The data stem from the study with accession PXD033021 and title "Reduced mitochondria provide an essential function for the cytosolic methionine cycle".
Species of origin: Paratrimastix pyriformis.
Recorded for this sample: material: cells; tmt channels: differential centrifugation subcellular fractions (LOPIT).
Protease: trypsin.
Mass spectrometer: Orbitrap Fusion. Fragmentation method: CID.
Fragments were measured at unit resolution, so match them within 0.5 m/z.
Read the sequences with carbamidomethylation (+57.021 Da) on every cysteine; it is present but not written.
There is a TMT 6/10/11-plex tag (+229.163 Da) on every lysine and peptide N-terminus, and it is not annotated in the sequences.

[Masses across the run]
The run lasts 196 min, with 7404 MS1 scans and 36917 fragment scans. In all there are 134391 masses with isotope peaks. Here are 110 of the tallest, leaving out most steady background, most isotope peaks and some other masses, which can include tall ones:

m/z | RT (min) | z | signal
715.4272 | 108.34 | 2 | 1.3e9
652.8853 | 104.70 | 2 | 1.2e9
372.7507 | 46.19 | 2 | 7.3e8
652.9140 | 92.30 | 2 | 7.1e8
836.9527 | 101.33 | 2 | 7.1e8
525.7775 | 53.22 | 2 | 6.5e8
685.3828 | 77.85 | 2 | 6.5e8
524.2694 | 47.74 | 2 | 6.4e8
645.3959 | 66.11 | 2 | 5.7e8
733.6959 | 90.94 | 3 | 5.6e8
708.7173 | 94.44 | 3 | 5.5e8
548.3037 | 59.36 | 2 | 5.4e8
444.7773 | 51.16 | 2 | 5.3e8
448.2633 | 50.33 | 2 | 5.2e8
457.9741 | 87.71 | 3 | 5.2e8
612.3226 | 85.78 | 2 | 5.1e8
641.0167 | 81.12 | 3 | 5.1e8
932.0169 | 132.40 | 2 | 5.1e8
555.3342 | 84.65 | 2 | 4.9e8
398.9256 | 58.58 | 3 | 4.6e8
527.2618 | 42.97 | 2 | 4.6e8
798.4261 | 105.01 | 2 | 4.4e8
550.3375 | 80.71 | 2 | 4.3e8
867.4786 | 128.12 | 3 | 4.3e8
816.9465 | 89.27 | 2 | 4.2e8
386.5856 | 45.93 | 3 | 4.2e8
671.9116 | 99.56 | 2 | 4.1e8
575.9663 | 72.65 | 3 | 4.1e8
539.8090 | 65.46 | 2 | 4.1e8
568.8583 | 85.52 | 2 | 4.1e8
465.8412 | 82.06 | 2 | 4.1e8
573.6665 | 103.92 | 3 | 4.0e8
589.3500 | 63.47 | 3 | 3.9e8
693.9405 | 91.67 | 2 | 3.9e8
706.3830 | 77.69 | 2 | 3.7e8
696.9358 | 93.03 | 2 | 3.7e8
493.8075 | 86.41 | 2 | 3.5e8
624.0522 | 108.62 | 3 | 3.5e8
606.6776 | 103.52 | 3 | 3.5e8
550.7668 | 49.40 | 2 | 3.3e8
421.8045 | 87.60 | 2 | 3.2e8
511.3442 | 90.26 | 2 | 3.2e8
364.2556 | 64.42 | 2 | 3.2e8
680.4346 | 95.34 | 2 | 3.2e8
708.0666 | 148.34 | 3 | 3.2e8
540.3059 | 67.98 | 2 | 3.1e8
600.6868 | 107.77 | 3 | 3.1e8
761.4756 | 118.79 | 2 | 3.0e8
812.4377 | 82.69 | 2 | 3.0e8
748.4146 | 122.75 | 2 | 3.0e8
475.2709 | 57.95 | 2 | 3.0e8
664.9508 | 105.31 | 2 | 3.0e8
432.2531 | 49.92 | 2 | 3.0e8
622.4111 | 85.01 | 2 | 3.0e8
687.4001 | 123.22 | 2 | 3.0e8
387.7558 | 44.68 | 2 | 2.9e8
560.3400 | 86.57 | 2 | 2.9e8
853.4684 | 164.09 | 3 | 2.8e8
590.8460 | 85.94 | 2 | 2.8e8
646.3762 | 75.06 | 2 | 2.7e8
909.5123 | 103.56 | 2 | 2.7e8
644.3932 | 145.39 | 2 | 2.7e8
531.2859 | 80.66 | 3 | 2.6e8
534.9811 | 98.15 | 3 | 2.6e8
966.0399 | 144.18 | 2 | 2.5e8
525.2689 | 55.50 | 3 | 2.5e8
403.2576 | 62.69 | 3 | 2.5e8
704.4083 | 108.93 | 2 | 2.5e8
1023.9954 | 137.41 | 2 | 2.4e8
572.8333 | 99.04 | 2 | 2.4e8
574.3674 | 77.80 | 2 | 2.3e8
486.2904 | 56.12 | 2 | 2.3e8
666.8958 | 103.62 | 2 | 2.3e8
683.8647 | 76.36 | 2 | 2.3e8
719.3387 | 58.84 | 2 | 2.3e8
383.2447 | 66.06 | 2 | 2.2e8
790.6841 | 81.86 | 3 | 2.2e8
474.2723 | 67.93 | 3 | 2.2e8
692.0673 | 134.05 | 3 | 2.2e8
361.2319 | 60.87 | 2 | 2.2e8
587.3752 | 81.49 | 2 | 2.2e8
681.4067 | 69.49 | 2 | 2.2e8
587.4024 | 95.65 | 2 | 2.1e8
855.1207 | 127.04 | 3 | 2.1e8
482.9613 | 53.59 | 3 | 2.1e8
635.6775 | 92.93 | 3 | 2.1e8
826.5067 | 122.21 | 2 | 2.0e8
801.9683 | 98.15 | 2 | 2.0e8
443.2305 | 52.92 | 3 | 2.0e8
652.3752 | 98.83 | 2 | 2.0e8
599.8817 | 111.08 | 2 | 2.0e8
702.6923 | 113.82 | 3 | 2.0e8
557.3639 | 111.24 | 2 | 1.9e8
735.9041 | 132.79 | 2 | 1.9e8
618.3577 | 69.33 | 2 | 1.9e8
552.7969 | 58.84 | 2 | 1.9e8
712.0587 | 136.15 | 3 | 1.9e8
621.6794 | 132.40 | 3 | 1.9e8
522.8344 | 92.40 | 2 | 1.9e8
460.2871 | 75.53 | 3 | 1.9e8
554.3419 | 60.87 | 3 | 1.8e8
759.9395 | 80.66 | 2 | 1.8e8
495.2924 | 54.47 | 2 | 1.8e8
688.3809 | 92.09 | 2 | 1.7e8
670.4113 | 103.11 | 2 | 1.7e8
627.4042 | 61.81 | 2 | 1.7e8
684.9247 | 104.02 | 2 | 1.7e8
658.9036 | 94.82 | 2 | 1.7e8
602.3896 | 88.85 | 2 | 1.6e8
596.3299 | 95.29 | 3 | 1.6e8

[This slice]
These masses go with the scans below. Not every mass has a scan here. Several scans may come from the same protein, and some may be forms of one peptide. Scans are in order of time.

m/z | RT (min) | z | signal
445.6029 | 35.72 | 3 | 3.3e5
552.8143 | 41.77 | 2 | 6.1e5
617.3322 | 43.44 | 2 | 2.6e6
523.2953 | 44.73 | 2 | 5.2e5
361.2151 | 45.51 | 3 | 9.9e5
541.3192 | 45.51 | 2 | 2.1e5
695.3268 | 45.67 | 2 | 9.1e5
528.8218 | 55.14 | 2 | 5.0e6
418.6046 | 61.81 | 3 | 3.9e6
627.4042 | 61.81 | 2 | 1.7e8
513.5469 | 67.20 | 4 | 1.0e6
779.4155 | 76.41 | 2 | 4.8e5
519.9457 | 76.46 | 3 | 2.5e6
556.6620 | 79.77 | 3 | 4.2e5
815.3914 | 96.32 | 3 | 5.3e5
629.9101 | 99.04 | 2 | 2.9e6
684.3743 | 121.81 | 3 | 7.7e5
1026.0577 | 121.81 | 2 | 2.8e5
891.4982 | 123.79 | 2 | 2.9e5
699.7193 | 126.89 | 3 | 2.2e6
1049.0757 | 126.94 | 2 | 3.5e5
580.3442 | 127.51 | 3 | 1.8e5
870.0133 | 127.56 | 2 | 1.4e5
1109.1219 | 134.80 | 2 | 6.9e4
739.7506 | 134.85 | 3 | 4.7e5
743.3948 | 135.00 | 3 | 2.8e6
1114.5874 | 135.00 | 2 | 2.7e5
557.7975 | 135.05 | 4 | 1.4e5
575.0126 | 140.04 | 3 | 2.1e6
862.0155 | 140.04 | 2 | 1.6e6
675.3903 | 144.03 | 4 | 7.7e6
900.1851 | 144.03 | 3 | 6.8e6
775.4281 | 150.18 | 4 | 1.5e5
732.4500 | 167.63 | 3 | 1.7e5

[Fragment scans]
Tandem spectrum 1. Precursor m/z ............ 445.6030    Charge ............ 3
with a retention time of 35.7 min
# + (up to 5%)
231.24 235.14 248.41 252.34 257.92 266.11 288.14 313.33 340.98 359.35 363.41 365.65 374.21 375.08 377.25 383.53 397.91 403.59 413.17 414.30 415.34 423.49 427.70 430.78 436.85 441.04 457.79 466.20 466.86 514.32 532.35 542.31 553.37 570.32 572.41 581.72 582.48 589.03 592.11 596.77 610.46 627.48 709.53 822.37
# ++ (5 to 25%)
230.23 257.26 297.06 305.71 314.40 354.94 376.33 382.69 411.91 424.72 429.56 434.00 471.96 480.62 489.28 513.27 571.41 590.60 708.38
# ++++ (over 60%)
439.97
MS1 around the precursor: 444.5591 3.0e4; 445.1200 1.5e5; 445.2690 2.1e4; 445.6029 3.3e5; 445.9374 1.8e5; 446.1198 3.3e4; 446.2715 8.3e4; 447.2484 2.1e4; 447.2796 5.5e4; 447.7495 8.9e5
Best match: ELVHNHK
How sure: 0.99
From: 40S ribosomal protein S6 (PAPYR_10162, A0ABQ8UC79)
Matched peaks: 439.97 -> parent-H2O+++ | 411.91 -> b5++ | 314.40 -> y3++ | 376.33 -> y1 | 513.27 -> y2 | 354.94 -> b4++ | 571.41 -> b3 | 480.62 -> b6++ or y6-NH3++ | 257.26 -> y2++ | 708.38 -> b4 | 382.69 -> y4++ | 514.32 -> y2 M+1 | 627.48 -> y3 | 377.25 -> y1 M+1 | 572.41 -> b3 M+1 | 709.53 -> b4 M+1 | 822.37 -> b5

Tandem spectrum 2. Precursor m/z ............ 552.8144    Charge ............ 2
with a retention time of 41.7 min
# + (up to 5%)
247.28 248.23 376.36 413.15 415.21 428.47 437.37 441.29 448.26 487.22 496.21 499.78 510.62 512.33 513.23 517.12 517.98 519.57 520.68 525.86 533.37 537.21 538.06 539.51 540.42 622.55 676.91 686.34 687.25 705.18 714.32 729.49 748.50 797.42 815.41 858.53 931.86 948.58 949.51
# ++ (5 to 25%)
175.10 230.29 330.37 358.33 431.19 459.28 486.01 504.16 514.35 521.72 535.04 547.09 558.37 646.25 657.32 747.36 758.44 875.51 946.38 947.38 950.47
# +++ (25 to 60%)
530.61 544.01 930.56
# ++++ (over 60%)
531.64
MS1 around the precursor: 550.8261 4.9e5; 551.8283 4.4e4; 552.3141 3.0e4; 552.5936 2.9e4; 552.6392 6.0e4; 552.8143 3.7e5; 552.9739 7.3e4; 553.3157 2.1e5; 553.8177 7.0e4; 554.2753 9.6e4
Best match: QTVVTGDR
How sure: 0.99
From: Fibronectin type-III domain-containing protein (PAPYR_7668, A0ABQ8UGD9)
Matched peaks: 930.56 -> b7 | 544.01 -> parent-H2O++ | 530.61 -> a3 | 657.32 -> b4 | 175.10 -> y1 | 747.36 -> y7 | 358.33 -> b1 | 459.28 -> b2 | 758.44 -> b5 | 547.09 -> y5 | 558.37 -> b3 | 646.25 -> y6 | 540.42 -> b3-H2O | 448.26 -> y4 | 748.50 -> y7 M+1 | 441.29 -> b2-H2O | 815.41 -> b6 | 797.42 -> b6-H2O

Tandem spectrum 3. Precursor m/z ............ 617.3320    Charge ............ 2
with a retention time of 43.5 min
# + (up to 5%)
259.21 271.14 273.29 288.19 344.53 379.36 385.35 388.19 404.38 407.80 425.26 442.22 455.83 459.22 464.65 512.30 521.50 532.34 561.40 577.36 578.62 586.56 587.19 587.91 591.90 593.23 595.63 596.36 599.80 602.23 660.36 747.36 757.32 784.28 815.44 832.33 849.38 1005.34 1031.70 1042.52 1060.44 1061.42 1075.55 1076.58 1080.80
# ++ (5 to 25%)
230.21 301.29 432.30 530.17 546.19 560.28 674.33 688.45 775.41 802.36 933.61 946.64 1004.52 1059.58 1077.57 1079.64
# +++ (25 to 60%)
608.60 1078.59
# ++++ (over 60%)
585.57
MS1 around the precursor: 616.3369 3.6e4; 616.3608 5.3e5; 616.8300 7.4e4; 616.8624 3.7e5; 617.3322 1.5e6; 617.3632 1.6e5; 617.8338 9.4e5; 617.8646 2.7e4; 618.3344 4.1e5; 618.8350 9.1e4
Best match: AMQQSGNLR
How sure: 0.99
From: 26S proteasome non-ATPase regulatory subunit 1 B (PAPYR_5633, A0ABQ8UL47)
Matched peaks: 608.60 -> parent-H2O++ | 933.61 -> y8 | 946.64 -> b7 | 560.28 -> b3 | 688.45 -> b4 | 1059.58 -> b8 | 432.30 -> b2 | 802.36 -> y7 | 230.21 -> y4++ | 301.29 -> b1 | 775.41 -> b5 | 674.33 -> y6 | 546.19 -> y5 | 832.33 -> b6 | 459.22 -> y4 | 273.29 -> a1 | 404.38 -> a2 | 1060.44 -> b8 M+1 | 660.36 -> a4 | 561.40 -> b3 M+1

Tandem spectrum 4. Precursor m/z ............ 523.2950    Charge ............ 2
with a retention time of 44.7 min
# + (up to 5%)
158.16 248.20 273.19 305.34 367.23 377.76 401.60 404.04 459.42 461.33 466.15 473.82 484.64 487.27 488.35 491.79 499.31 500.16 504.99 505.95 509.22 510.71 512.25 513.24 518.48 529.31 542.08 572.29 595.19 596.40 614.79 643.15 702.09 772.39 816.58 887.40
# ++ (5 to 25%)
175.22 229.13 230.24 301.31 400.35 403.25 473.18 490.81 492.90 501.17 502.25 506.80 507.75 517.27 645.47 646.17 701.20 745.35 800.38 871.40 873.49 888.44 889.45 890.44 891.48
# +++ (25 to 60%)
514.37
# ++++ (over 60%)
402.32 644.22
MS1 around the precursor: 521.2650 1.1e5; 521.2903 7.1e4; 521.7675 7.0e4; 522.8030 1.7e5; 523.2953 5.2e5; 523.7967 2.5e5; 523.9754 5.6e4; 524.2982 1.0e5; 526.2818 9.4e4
Best match: AVEDGVAR
How sure: 0.99
From: Uncharacterized protein (PAPYR_9259, A0ABQ8UEF6)
Matched peaks: 644.22 -> b4 | 402.32 -> y4 | 514.37 -> parent-H2O++ | 800.38 -> b6 | 871.40 -> b7 | 517.27 -> y5 | 701.20 -> b5 | 745.35 -> y7 | 400.35 -> b2 | 175.22 -> y1 | 301.31 -> b1 | 646.17 -> y6 | 229.13 -> y2-NH3 | 403.25 -> y4 M+1 | 529.31 -> b3 | 158.16 -> y1-NH3 | 273.19 -> a1 | 702.09 -> b5 M+1 | 499.31 -> y5-H2O

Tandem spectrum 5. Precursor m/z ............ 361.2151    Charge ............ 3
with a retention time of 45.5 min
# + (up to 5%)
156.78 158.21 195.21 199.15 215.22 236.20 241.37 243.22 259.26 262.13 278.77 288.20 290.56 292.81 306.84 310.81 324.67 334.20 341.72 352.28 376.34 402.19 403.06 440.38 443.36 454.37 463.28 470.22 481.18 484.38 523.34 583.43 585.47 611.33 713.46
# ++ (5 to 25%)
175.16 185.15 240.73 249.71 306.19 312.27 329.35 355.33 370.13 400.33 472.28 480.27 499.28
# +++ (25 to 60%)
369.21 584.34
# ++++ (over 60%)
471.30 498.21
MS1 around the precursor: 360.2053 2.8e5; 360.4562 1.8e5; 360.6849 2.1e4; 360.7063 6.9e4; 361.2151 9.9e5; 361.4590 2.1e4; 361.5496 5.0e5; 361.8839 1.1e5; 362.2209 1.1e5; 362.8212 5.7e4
Best match: GLAIEGHR
How sure: 0.99
From: 26S proteasome non-ATPase regulatory subunit 1 B (PAPYR_5633, A0ABQ8UL47)
Matched peaks: 471.30 -> b3 | 498.21 -> y4 | 369.21 -> y3 | 584.34 -> b4 | 240.73 -> y4-H2O++ | 306.19 -> y5++ | 355.33 -> parent-H2O+++ | 249.71 -> y4++ | 400.33 -> b2 | 480.27 -> y4-H2O | 472.28 -> b3 M+1 | 175.16 -> y1 | 185.15 -> y3++ | 312.27 -> y2 | 499.28 -> y4 M+1 | 370.13 -> y3 M+1 | 611.33 -> y5 | 585.47 -> b4 M+1 | 156.78 -> y2++ | 292.81 -> b4++ | 713.46 -> b5 | 352.28 -> y3-NH3 | 259.26 -> a1 | 481.18 -> y4-H2O M+1

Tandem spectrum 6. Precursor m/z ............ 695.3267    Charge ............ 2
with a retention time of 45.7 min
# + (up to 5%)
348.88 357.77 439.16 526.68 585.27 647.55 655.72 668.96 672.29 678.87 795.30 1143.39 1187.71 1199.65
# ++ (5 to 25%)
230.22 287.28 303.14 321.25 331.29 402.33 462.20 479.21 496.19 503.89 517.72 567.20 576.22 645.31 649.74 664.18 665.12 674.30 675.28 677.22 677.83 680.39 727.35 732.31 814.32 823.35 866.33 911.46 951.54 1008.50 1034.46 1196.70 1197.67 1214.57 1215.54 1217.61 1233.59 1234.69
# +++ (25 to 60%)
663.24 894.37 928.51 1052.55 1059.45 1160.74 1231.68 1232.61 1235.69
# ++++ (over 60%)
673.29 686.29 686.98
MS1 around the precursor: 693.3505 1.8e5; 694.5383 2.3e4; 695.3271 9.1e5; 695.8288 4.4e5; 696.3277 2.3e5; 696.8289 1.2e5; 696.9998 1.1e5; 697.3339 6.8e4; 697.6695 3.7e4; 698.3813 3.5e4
Best match: TMNSCAGTYR
How sure: 0.99
From: Phospholipid-transporting ATPase (PAPYR_5284, A0ABQ8UPZ3)
Matched peaks: 686.29 -> parent-H2O++ | 1059.45 -> y9 | 928.51 -> y8 | 894.37 -> b6 | 663.24 -> b4 | 1052.55 -> b8 | 1215.54 -> b9 | 823.35 -> b5 | 951.54 -> b7 | 576.22 -> b3 | 814.32 -> y7 | 331.29 -> b1 | 462.20 -> b2 | 479.21 -> y4-NH3 | 664.18 -> b4 M+1 | 1034.46 -> b8-H2O | 1197.67 -> b9-H2O | 321.25 -> y2-NH3 | 727.35 -> y6 | 567.20 -> y5 | 303.14 -> a1 | 496.19 -> y4 | 866.33 -> a6 | 911.46 -> y8-NH3 | 645.31 -> b4-H2O | 795.30 -> a5 | 439.16 -> y3

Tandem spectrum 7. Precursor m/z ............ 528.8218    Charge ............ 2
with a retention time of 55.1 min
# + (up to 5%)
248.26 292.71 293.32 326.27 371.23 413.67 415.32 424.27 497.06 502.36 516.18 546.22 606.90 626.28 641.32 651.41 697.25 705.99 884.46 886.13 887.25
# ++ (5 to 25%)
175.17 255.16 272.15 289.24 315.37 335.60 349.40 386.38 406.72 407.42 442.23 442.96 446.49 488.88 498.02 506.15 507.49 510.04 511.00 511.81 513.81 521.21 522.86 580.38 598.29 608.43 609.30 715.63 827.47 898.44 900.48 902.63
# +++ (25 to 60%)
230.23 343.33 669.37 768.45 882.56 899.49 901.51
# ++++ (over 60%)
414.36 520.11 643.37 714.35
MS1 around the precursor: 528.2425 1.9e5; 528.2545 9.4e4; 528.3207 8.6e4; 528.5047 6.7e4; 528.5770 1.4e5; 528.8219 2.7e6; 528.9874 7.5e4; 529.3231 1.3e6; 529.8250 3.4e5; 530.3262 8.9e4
Best match: LAPSAVNR
How sure: 0.99
From: Nitroreductase family protein (PAPYR_36, A0ABQ8UZ55)
Matched peaks: 520.11 -> parent-H2O++ | 643.37 -> y6 | 714.35 -> y7 | 414.36 -> b2 | 343.33 -> b1 | 669.37 -> b5 | 230.23 -> y4++ | 768.45 -> b6 | 882.56 -> b7 | 315.37 -> a1 | 272.15 -> y2-NH3 | 175.17 -> y1 | 386.38 -> a2 | 598.29 -> b4 | 442.23 -> y4-NH3 | 580.38 -> b4-H2O | 289.24 -> y2 | 626.28 -> y6-NH3 | 415.32 -> b2 M+1 | 546.22 -> y5 | 651.41 -> b5-H2O | 371.23 -> y3-NH3

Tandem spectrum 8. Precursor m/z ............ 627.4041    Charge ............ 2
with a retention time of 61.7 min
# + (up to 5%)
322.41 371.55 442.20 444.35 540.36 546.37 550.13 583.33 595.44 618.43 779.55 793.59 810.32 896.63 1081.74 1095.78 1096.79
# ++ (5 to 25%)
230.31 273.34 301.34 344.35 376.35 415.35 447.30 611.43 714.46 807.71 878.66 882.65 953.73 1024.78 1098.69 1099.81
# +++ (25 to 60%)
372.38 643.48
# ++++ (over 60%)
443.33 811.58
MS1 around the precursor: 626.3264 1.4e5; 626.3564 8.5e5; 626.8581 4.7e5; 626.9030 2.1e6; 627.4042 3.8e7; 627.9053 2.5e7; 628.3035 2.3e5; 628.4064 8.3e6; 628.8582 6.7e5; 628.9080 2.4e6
Best match: AAAPAPVAK
How sure: 0.99
From: 40S ribosomal protein S6 (PAPYR_10162, A0ABQ8UC79)
Matched peaks: 811.58 -> y6 | 443.33 -> b3 | 372.38 -> b2 | 643.48 -> y4 | 611.43 -> b5 | 882.65 -> y7 | 301.34 -> b1 | 953.73 -> y8 | 447.30 -> y2 | 376.35 -> y1 | 415.35 -> a3 | 807.71 -> b7 | 344.35 -> a2 | 878.66 -> b8 | 714.46 -> y5 | 273.34 -> a1 | 444.35 -> b3 M+1 | 583.33 -> a5 | 540.36 -> b4 | 618.43 -> parent-H2O++ | 546.37 -> y3

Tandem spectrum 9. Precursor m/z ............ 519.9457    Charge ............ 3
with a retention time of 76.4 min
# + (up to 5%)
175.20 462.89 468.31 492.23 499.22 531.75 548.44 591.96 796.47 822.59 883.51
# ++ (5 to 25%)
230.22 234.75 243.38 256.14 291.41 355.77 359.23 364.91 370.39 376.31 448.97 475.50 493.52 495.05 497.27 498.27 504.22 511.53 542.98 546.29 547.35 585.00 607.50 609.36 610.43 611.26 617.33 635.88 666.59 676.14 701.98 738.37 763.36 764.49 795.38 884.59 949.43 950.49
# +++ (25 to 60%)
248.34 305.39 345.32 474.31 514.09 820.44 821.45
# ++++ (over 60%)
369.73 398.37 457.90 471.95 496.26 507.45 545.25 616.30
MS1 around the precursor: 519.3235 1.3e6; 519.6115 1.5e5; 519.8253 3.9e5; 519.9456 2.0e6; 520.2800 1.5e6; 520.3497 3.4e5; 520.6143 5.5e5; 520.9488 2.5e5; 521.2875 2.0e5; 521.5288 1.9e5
Best match: EHLEGFAAEGLR
How sure: 0.99
From: Phospholipid-transporting ATPase (PAPYR_5284, A0ABQ8UPZ3)
Matched peaks: 507.45 -> b7++ | 398.37 -> b5++ | 369.73 -> b4++ | 496.26 -> b2 | 471.95 -> b6++ | 616.30 -> y6 | 545.25 -> y5 | 820.44 -> y8 | 514.09 -> parent-H2O+++ | 474.31 -> y4 | 305.39 -> b3++ | 821.45 -> y8 M+1 | 345.32 -> y3 | 607.50 -> b9++ | 542.98 -> b8++ | 546.29 -> y5 M+1 | 617.33 -> y6 M+1 | 609.36 -> b3 | 949.43 -> y9 | 497.27 -> b2 M+1 | 763.36 -> y7 | 795.38 -> b5 | 610.43 -> b3 M+1 | 635.88 -> b10++ | 738.37 -> b4 | 359.23 -> b1 | 764.49 -> y7 M+1 | 175.20 -> y1 | 531.75 -> y10++ | 468.31 -> a2 | 796.47 -> b5 M+1

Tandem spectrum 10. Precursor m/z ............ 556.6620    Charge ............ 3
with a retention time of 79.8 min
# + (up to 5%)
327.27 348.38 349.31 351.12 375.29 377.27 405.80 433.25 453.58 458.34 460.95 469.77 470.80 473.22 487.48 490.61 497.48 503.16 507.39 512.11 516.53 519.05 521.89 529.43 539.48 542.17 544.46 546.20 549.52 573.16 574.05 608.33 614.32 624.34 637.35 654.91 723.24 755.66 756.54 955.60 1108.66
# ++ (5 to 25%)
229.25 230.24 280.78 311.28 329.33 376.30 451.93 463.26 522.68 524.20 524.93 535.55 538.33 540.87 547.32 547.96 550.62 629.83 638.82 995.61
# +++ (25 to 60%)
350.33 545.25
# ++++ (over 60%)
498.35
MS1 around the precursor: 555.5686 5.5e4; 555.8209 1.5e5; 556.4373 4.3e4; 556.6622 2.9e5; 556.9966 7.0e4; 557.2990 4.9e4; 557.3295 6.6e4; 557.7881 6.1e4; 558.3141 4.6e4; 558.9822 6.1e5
Best match: EVPPASQGIPSK
How sure: 0.85
From: Phospholipid-transporting ATPase (PAPYR_5284, A0ABQ8UPZ3)
Matched peaks: 498.35 -> b8++ | 376.30 -> y1 | 280.78 -> y3++ | 995.61 -> b8 | 550.62 -> parent-H2O+++ | 463.26 -> y2 | 1108.66 -> b9 | 458.34 -> b2 | 377.27 -> y1 M+1

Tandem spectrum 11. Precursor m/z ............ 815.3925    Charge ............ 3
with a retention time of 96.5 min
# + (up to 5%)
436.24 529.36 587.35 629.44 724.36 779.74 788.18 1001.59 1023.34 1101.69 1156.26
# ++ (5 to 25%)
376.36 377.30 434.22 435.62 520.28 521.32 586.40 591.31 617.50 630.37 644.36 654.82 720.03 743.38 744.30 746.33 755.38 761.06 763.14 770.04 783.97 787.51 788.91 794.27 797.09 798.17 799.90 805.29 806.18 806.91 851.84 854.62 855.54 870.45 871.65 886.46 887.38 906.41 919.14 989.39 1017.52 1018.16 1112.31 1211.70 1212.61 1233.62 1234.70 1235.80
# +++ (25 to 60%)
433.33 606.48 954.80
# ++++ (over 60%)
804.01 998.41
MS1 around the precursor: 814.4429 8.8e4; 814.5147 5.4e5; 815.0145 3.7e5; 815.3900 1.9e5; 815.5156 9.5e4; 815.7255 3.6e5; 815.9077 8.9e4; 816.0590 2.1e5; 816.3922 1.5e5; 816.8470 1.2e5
Best match: QHFIDPEDPTEYVDEQPR
How sure: 0.99
From: ATP-dependent RNA helicase RhlE (PAPYR_6451, A0ABQ8UGM7)
Matched peaks: 606.48 -> b8++ | 870.45 -> b5 | 743.38 -> y6 | 1233.62 -> y10 | 617.50 -> y10++ | 1234.70 -> y10 M+1 | 770.04 -> b11++ | 1017.52 -> y8-H2O | 906.41 -> y7 | 1211.70 -> b8 | 755.38 -> b4 | 644.36 -> y5 | 744.30 -> y6 M+1 | 654.82 -> b9++ | 529.36 -> y4

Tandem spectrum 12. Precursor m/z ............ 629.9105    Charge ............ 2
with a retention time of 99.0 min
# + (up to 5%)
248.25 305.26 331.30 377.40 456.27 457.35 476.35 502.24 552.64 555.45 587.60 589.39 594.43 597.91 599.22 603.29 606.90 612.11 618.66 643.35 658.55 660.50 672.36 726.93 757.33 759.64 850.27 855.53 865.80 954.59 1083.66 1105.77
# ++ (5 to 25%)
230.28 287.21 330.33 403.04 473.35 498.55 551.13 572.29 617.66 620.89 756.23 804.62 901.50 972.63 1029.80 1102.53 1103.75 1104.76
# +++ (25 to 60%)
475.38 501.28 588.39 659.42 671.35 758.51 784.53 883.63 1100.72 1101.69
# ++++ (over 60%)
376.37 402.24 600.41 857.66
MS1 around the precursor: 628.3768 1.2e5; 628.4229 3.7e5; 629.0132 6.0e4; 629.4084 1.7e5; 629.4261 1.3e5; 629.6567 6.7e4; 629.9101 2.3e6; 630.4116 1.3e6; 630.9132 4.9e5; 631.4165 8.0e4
Best match: GDVVALVK
How sure: 0.99
From: Phospholipid-transporting ATPase (PAPYR_5284, A0ABQ8UPZ3)
Matched peaks: 402.24 -> b2 | 857.66 -> y6 | 376.37 -> y1 | 600.41 -> b4 | 659.42 -> y4 | 784.53 -> b6 | 883.63 -> b7 | 501.28 -> b3 | 758.51 -> y5 | 671.35 -> b5 | 475.38 -> y2 | 588.39 -> y3 | 620.89 -> parent-H2O++ | 403.04 -> b2 M+1 | 473.35 -> a3 | 972.63 -> y7 | 330.33 -> y4++ | 287.21 -> b1 | 457.35 -> y2-H2O | 502.24 -> b3 M+1 | 660.50 -> y4 M+1 | 476.35 -> y2 M+1 | 855.53 -> a7 | 954.59 -> y7-H2O | 377.40 -> y1 M+1 | 759.64 -> y5 M+1 | 672.36 -> b5 M+1 | 589.39 -> y3 M+1

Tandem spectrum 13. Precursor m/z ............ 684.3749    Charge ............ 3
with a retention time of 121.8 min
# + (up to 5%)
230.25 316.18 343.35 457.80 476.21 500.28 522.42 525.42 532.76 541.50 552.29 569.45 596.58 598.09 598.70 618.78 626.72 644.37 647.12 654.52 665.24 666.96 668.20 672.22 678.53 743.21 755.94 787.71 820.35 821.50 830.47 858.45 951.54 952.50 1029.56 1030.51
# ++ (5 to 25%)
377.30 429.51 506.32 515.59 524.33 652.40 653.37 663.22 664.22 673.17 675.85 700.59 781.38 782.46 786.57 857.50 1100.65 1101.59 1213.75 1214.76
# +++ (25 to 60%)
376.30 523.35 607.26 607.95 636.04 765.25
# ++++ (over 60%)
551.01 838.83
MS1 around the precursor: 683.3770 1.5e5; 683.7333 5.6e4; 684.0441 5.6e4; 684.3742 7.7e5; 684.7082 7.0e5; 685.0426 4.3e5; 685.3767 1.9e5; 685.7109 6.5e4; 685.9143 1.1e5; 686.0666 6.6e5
Best match: ISNEIAGDALGEEFK
How sure: 0.99
From: 40S ribosomal protein S6 (PAPYR_10162, A0ABQ8UC79)
Matched peaks: 838.83 -> b14++ | 551.01 -> b9++ | 523.35 -> y2 | 765.25 -> b13++ | 376.30 -> y1 | 636.04 -> b11++ | 607.26 -> b10++ | 700.59 -> b12++ | 652.40 -> y3 | 524.33 -> y2 M+1 | 429.51 -> b6++ | 515.59 -> b8++ | 786.57 -> b5 | 673.17 -> b4 | 1100.65 -> b9 | 377.30 -> y1 M+1 | 781.38 -> y4 | 1101.59 -> b9 M+1 | 1213.75 -> b10 | 857.50 -> b6 | 858.45 -> b6 M+1 | 787.71 -> b5 M+1 | 457.80 -> b7++ | 1029.56 -> b8 | 951.54 -> y6 | 569.45 -> y8++ | 343.35 -> b1 | 952.50 -> y6 M+1

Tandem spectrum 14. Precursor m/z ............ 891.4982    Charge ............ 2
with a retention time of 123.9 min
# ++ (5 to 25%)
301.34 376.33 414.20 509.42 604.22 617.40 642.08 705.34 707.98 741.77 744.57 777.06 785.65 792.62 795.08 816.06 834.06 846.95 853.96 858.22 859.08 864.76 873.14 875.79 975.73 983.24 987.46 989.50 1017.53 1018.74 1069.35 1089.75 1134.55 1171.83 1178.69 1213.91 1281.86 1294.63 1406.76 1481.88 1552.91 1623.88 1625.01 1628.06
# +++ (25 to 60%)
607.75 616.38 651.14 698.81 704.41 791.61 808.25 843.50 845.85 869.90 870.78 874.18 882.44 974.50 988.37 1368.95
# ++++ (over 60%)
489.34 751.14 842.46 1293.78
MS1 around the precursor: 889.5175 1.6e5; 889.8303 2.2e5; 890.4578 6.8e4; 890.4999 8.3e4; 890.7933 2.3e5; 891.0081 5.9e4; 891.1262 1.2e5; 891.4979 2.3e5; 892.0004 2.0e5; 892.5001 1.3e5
Best match: ALSFCLQEDLK
How sure: 0.99
From: Phospholipid-transporting ATPase (PAPYR_5284, A0ABQ8UPZ3)
Matched peaks: 1293.78 -> b9 | 489.34 -> y2 | 882.44 -> parent-H2O++ | 1368.95 -> y9 | 808.25 -> b5 | 974.50 -> y6 | 1134.55 -> y7 | 414.20 -> b2 | 301.34 -> b1 | 376.33 -> y1 | 1178.69 -> b8 | 604.22 -> y3 | 1281.86 -> y8 | 1406.76 -> b10 | 1294.63 -> b9 M+1 | 1481.88 -> y10

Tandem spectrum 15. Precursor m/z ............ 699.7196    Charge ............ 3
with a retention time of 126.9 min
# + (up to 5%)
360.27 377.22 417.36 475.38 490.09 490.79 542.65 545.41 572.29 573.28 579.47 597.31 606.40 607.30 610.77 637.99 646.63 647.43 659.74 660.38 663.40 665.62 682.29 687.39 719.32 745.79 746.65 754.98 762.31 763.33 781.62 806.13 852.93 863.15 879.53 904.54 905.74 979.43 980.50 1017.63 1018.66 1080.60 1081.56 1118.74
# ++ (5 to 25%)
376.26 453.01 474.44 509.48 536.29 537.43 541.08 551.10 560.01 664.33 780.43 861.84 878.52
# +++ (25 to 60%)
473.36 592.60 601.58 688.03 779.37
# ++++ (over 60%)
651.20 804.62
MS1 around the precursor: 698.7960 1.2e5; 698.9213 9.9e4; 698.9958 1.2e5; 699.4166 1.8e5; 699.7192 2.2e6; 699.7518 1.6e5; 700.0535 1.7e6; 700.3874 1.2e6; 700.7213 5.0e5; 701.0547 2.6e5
Best match: SAAFLNAITTVDQCK
How sure: 0.99
From: rRNA-processing protein EFG1 (PAPYR_4074, A0ABQ8URK5)
Matched peaks: 651.20 -> b11-H2O++ | 779.37 -> y4 | 601.58 -> b10-H2O++ | 861.84 -> b14++ | 536.29 -> y2 | 509.48 -> b8++ | 560.01 -> b9++ | 453.01 -> b7++ | 780.43 -> y4 M+1 | 376.26 -> y1 | 664.33 -> y3 | 878.52 -> y5 | 537.43 -> y2 M+1 | 1017.63 -> b8 | 1080.60 -> y7 | 904.54 -> b7 | 979.43 -> y6 | 1081.56 -> y7 M+1 | 879.53 -> y5 M+1 | 905.74 -> b7 M+1 | 377.22 -> y1 M+1 | 1118.74 -> b9 | 606.40 -> b4

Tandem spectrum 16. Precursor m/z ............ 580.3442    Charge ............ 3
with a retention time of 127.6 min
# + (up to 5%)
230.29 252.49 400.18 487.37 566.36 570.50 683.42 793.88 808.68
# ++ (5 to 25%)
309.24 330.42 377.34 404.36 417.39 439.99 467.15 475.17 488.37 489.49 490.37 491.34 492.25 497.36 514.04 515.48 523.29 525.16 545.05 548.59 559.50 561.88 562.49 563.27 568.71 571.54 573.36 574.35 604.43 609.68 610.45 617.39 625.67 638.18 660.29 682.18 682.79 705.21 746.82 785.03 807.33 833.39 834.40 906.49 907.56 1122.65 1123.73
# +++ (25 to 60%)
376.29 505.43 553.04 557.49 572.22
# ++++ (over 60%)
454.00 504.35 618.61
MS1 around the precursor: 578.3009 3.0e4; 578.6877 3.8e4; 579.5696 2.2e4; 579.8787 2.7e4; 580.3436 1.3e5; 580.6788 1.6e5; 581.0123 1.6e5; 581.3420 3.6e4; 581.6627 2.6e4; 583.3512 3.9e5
Best match: VALM[+15.9949]FVSEIQK
How sure: 0.99
From: 26S proteasome non-ATPase regulatory subunit 1 B (PAPYR_5633, A0ABQ8UL47)
Matched peaks: 618.61 -> b9++ | 504.35 -> y2 | 454.00 -> b6++ | 376.29 -> y1 | 553.04 -> b8-H2O++ | 505.43 -> y2 M+1 | 617.39 -> y3 | 906.49 -> b6 | 561.88 -> b8++ | 404.36 -> b5++ | 833.39 -> y5 | 574.35 -> parent-H2O+++ | 497.36 -> b7++ | 682.79 -> b10++ | 1122.65 -> b8 | 417.39 -> y5++ | 309.24 -> y3++ | 467.15 -> y6++ | 377.34 -> y1 M+1 | 807.33 -> b5 | 1123.73 -> b8 M+1 | 660.29 -> b4 | 834.40 -> y5 M+1 | 907.56 -> b6 M+1 | 488.37 -> b7-H2O++ | 487.37 -> y2-NH3 | 400.18 -> b2

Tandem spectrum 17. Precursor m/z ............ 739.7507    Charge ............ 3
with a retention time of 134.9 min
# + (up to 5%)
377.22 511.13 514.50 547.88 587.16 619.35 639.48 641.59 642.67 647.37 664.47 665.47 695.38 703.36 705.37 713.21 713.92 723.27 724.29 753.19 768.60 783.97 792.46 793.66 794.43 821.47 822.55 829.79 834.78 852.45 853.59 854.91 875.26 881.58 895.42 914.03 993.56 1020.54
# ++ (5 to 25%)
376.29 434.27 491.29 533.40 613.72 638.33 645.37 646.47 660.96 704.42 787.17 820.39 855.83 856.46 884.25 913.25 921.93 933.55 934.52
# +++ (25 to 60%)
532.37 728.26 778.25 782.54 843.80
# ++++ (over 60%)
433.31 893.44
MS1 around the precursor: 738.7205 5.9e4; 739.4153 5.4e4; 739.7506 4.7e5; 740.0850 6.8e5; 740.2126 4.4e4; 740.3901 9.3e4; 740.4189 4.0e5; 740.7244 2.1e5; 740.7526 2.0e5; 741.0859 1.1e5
Best match: LGTYGVISGCSTFLVGK
How sure: 0.99
From: Nitroreductase family protein (PAPYR_36, A0ABQ8UZ55)
Matched peaks: 893.44 -> y6 or b15++ | 433.31 -> y2 | 843.80 -> b14++ | 532.37 -> y3 | 921.93 -> b16++ | 376.29 -> y1 | 434.27 -> y2 M+1 | 704.42 -> b12-H2O++ or b5-NH3 | 787.17 -> b13++ | 645.37 -> y4 | 933.55 -> b7 | 491.29 -> y7++ | 820.39 -> b6 | 533.40 -> y3 M+1 | 646.47 -> y4 M+1 | 821.47 -> b6 M+1 | 792.46 -> y5 | 619.35 -> b10++ | 377.22 -> y1 M+1 | 703.36 -> b5-H2O | 664.47 -> b4 | 1020.54 -> b8

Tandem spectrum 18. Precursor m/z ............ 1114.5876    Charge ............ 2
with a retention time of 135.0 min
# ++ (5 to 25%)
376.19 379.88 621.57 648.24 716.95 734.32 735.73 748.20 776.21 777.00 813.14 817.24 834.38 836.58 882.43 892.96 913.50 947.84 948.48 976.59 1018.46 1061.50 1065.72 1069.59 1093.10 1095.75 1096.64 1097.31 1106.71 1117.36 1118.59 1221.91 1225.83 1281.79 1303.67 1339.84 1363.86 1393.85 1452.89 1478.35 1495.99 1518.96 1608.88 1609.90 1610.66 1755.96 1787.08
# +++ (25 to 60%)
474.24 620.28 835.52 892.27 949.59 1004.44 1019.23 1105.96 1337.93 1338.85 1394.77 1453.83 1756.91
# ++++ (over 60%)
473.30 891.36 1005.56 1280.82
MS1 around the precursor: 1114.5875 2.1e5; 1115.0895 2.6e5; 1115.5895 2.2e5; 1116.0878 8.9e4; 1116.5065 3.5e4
Best match: QCEEDLLYITNFPK
How sure: 0.99
From: rRNA-processing protein EFG1 (PAPYR_4074, A0ABQ8URK5)
Matched peaks: 473.30 -> y2 | 1280.82 -> b8 | 891.36 -> b5 | 1004.44 -> b6 | 835.52 -> y5 | 620.28 -> y3 | 892.27 -> b5 M+1 | 1338.85 -> y9 M+1 | 1337.93 -> y9 | 474.24 -> y2 M+1 | 1393.85 -> b9 | 948.48 -> y6 | 1281.79 -> b8 M+1 | 734.32 -> y4 | 836.58 -> y5 M+1 | 376.19 -> y1 | 1452.89 -> y10 | 1755.96 -> b12 | 1608.88 -> b11 | 1117.36 -> b7 | 748.20 -> a4 | 976.59 -> a6 | 776.21 -> b4

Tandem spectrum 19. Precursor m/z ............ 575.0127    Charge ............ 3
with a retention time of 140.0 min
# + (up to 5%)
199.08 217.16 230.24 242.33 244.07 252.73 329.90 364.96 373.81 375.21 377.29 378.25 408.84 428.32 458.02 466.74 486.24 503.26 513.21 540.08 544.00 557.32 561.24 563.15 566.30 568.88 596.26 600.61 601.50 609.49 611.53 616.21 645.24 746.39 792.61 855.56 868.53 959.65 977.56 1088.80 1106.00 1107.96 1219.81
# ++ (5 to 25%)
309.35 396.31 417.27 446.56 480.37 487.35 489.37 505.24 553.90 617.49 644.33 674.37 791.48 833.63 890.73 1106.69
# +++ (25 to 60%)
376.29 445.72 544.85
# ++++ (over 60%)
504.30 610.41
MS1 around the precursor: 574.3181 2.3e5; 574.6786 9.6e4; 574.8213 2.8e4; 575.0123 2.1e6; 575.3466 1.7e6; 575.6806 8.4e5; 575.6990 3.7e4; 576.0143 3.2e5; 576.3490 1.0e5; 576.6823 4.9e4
Compared with scan 16, this peptide measures about 15.99 Da lighter. The peaks in common include scan 16's y1, y2, y3, y3++, y5, y5++ and y6++. Shifted by that mass, divided by the ion's charge: that scan's b4 to 644.33, b5 to 791.48, b5++ to 396.31, b6 to 890.73, b6++ to 445.72.
Best match: VALMFVSEIQK
How sure: 0.99
From: 26S proteasome non-ATPase regulatory subunit 1 B (PAPYR_5633, A0ABQ8UL47)
Matched peaks: 610.41 -> b9++ | 504.30 -> y2 | 544.85 -> b8-H2O++ | 445.72 -> b6++ | 376.29 -> y1 | 553.90 -> b8++ | 617.49 -> y3 | 890.73 -> b6 | 1106.69 -> b8 | 480.37 -> b7-H2O++ | 791.48 -> b5 | 505.24 -> y2 M+1 | 309.35 -> y3++ | 489.37 -> b7++ | 417.27 -> y5++ | 644.33 -> b4 | 833.63 -> y5 | 674.37 -> b10++ | 396.31 -> b5++ | 487.35 -> y2-NH3 | 252.73 -> y2++ | 377.29 -> y1 M+1 | 373.81 -> y4++ | 792.61 -> b5 M+1 | 746.39 -> y4 | 466.74 -> y6++ | 977.56 -> b7 | 645.24 -> b4 M+1 | 959.65 -> b7-H2O | 1219.81 -> b9

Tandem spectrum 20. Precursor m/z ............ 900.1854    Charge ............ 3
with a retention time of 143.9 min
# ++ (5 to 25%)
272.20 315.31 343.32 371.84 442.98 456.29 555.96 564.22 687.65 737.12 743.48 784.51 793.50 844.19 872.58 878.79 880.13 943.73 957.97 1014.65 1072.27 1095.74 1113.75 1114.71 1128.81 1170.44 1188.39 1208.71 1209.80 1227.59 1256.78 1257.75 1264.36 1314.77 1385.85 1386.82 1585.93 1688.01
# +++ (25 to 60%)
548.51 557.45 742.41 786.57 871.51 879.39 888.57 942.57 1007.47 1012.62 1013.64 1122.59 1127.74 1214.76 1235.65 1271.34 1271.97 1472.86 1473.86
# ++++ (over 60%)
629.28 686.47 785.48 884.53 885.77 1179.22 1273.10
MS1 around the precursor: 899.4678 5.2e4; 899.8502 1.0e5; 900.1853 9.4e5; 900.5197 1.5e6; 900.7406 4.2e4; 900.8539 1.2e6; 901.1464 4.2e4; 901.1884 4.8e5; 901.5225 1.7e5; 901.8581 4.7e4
Best match: IITEVVQTLSEENAAEIKPR
How sure: 0.99
From: SWIB/MDM2 and DEK domain protein (PAPYR_3864, A0ABQ8UNX2)
Matched peaks: 785.48 -> b5 | 884.53 -> b6 | 686.47 -> b4 | 629.28 -> y3 | 1122.59 -> y18++ | 942.57 -> y6 | 1013.64 -> y7 | 1012.62 -> b7 | 1473.86 -> y11 M+1 | 879.39 -> b14++ | 742.41 -> y4 | 871.51 -> y5 | 1472.86 -> y11 | 1007.47 -> y16++ | 1127.74 -> y8 | 844.19 -> y13++ | 1256.78 -> y9 | 1113.75 -> b8 | 343.32 -> b1 | 943.73 -> y6 M+1 | 957.97 -> y15++ | 737.12 -> y11++ | 1208.71 -> b9-H2O | 456.29 -> b2 | 1128.81 -> y8 M+1 | 371.84 -> y4++ | 1014.65 -> y7 M+1 | 442.98 -> b6++ | 793.50 -> y12++ | 1257.75 -> y9 M+1 | 1209.80 -> b9-H2O M+1 | 1114.71 -> b8 M+1 | 872.58 -> y5 M+1 | 1095.74 -> b8-H2O | 687.65 -> b4 M+1 | 315.31 -> a1 or y3++ | 743.48 -> y4 M+1 | 784.51 -> y12-H2O++ | 272.20 -> y2 | 1585.93 -> y12 | 1385.85 -> y10

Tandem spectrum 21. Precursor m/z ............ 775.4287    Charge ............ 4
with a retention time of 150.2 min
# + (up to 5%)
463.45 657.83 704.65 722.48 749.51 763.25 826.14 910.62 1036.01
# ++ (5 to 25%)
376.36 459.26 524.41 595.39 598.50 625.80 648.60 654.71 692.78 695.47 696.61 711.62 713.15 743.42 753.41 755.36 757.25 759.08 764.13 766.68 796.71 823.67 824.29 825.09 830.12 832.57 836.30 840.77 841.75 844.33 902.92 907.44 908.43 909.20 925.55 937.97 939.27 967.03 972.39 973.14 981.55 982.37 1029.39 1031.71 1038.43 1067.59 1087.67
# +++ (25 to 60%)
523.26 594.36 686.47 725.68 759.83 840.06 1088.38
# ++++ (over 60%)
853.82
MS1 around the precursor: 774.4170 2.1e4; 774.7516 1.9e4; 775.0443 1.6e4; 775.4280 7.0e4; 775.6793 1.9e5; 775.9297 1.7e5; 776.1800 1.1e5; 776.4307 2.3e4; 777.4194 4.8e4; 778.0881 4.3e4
Best match: MGIIVLLDEHAEQPVSLVTETAM[+15.9949]K
How sure: 0.99
From: 26S proteasome non-ATPase regulatory subunit 1 B (PAPYR_5633, A0ABQ8UL47)
Matched peaks: 523.26 -> y2 | 594.36 -> y3 | 695.47 -> y4 | 937.97 -> b15++ | 1087.67 -> b18++ | 981.55 -> b16++ | 1038.43 -> b17++ | 925.55 -> y6 | 376.36 -> y1 | 696.61 -> y4 M+1 | 524.41 -> y2 M+1 | 595.39 -> y3 M+1 | 743.42 -> b5 | 463.45 -> y6++

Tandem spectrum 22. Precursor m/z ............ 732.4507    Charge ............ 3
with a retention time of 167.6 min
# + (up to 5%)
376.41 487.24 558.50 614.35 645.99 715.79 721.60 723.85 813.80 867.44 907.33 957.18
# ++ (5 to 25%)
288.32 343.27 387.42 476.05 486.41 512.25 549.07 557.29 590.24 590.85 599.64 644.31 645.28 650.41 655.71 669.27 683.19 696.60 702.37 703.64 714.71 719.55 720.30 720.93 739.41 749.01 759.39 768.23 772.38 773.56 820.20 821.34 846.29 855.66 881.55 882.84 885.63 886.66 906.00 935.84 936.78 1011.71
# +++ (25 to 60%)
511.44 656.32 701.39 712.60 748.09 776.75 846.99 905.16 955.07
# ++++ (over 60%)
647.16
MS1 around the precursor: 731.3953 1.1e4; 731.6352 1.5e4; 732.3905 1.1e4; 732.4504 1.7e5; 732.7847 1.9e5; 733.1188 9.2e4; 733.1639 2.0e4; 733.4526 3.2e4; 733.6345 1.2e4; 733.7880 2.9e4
Best match: LPASAVLSAGTLLAGSAVVLR
How sure: 0.99
From: Uncharacterized protein (PAPYR_9259, A0ABQ8UEF6)
Matched peaks: 647.16 -> b12-H2O++ | 701.39 -> y7 | 712.60 -> b13++ | 776.75 -> b15++ | 748.09 -> b14++ | 905.16 -> b18++ | 511.44 -> b3 | 656.32 -> b12++ | 772.38 -> y8 | 885.63 -> y9 | 702.37 -> y7 M+1 | 644.31 -> y6 | 820.20 -> b16++ | 387.42 -> y3 | 486.41 -> y4 | 714.71 -> y15++ | 703.64 -> b13-H2O++ | 881.55 -> b7 | 599.64 -> b11++ | 557.29 -> y5 | 549.07 -> b10++ | 855.66 -> b17++ | 645.28 -> y6 M+1 | 288.32 -> y2 | 773.56 -> y8 M+1 | 512.25 -> b3 M+1 | 343.27 -> b1 | 886.66 -> y9 M+1 | 487.24 -> y4 M+1 | 614.35 -> y13++

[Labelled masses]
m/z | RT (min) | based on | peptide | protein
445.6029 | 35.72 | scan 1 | ELVHNHK | 40S ribosomal protein S6 (A0ABQ8UC79)
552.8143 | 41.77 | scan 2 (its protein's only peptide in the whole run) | QTVVTGDR | Fibronectin type-III domain-containing protein (A0ABQ8UGD9) (rests on one peptide)
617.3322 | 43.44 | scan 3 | AMQQSGNLR | 26S proteasome non-ATPase regulatory subunit 1 B (A0ABQ8UL47)
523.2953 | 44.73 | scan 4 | AVEDGVAR | Uncharacterized protein (A0ABQ8UEF6)
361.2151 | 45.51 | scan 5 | GLAIEGHR | 26S proteasome non-ATPase regulatory subunit 1 B (A0ABQ8UL47)
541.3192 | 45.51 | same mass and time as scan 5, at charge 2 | GLAIEGHR | 26S proteasome non-ATPase regulatory subunit 1 B (A0ABQ8UL47)
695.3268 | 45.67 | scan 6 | TMNSCAGTYR | Phospholipid-transporting ATPase (A0ABQ8UPZ3)
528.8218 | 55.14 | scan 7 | LAPSAVNR | Nitroreductase family protein (A0ABQ8UZ55)
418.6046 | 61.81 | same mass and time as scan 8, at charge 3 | AAAPAPVAK | 40S ribosomal protein S6 (A0ABQ8UC79)
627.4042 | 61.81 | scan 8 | AAAPAPVAK | 40S ribosomal protein S6 (A0ABQ8UC79)
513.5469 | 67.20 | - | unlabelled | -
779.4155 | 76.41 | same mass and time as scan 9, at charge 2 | EHLEGFAAEGLR | Phospholipid-transporting ATPase (A0ABQ8UPZ3)
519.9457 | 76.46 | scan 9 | EHLEGFAAEGLR | Phospholipid-transporting ATPase (A0ABQ8UPZ3)
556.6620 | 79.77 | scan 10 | EVPPASQGIPSK | Phospholipid-transporting ATPase (A0ABQ8UPZ3)
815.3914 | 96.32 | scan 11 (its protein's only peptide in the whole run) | QHFIDPEDPTEYVDEQPR | ATP-dependent RNA helicase RhlE (A0ABQ8UGM7) (rests on one peptide)
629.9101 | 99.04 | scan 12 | GDVVALVK | Phospholipid-transporting ATPase (A0ABQ8UPZ3)
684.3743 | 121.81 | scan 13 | ISNEIAGDALGEEFK | 40S ribosomal protein S6 (A0ABQ8UC79)
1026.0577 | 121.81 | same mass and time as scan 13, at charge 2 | ISNEIAGDALGEEFK | 40S ribosomal protein S6 (A0ABQ8UC79)
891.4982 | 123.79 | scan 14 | ALSFCLQEDLK | Phospholipid-transporting ATPase (A0ABQ8UPZ3)
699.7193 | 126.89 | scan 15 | SAAFLNAITTVDQCK | rRNA-processing protein EFG1 (A0ABQ8URK5)
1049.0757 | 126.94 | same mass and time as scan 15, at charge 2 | SAAFLNAITTVDQCK | rRNA-processing protein EFG1 (A0ABQ8URK5)
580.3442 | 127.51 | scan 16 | VALM[+15.9949]FVSEIQK | 26S proteasome non-ATPase regulatory subunit 1 B (A0ABQ8UL47)
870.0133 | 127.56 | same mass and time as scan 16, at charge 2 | VALM[+15.9949]FVSEIQK | 26S proteasome non-ATPase regulatory subunit 1 B (A0ABQ8UL47)
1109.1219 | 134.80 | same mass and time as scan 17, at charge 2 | LGTYGVISGCSTFLVGK | Nitroreductase family protein (A0ABQ8UZ55)
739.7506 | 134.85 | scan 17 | LGTYGVISGCSTFLVGK | Nitroreductase family protein (A0ABQ8UZ55)
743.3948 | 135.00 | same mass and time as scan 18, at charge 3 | QCEEDLLYITNFPK | rRNA-processing protein EFG1 (A0ABQ8URK5)
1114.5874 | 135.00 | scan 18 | QCEEDLLYITNFPK | rRNA-processing protein EFG1 (A0ABQ8URK5)
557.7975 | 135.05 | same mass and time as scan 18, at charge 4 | QCEEDLLYITNFPK | rRNA-processing protein EFG1 (A0ABQ8URK5)
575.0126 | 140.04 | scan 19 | VALMFVSEIQK | 26S proteasome non-ATPase regulatory subunit 1 B (A0ABQ8UL47)
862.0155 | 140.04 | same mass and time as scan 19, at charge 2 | VALMFVSEIQK | 26S proteasome non-ATPase regulatory subunit 1 B (A0ABQ8UL47)
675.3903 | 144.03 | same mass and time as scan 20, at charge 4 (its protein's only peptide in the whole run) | IITEVVQTLSEENAAEIKPR | SWIB/MDM2 and DEK domain protein (A0ABQ8UNX2) (rests on one peptide)
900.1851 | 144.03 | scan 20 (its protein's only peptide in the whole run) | IITEVVQTLSEENAAEIKPR | SWIB/MDM2 and DEK domain protein (A0ABQ8UNX2) (rests on one peptide)
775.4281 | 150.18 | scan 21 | MGIIVLLDEHAEQPVSLVTETAM[+15.9949]K | 26S proteasome non-ATPase regulatory subunit 1 B (A0ABQ8UL47)
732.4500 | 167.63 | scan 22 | LPASAVLSAGTLLAGSAVVLR | Uncharacterized protein (A0ABQ8UEF6)

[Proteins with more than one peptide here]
- Scans 1, 8 and 13: 3 peptides of 40S ribosomal protein S6 (PAPYR_10162, A0ABQ8UC79). These scans cover residues 32-46, 207-213 and 226-234 of its 234 residues.
- Scans 3, 5, 16, 19 and 21: 4 peptides of 26S proteasome non-ATPase regulatory subunit 1 B (PAPYR_5633, A0ABQ8UL47). These scans cover residues 160-167, 174-182, 237-247 and 881-904 of its 919 residues.
- Scans 4 and 22: 2 peptides of Uncharacterized protein (PAPYR_9259, A0ABQ8UEF6). These scans cover residues 191-198 and 379-399 of its 423 residues.
- Scans 6, 9, 10, 12 and 14: 5 peptides of Phospholipid-transporting ATPase (PAPYR_5284, A0ABQ8UPZ3). These scans cover residues 9-20, 194-203, 684-695, 839-849 and 873-880 of its 940 residues.
- Scans 7 and 17: 2 peptides of Nitroreductase family protein (PAPYR_36, A0ABQ8UZ55). These scans cover residues 141-157 and 277-284 of its 358 residues.
- Scans 15 and 18: 2 peptides of rRNA-processing protein EFG1 (PAPYR_4074, A0ABQ8URK5). These scans cover residues 101-115 and 120-133 of its 337 residues.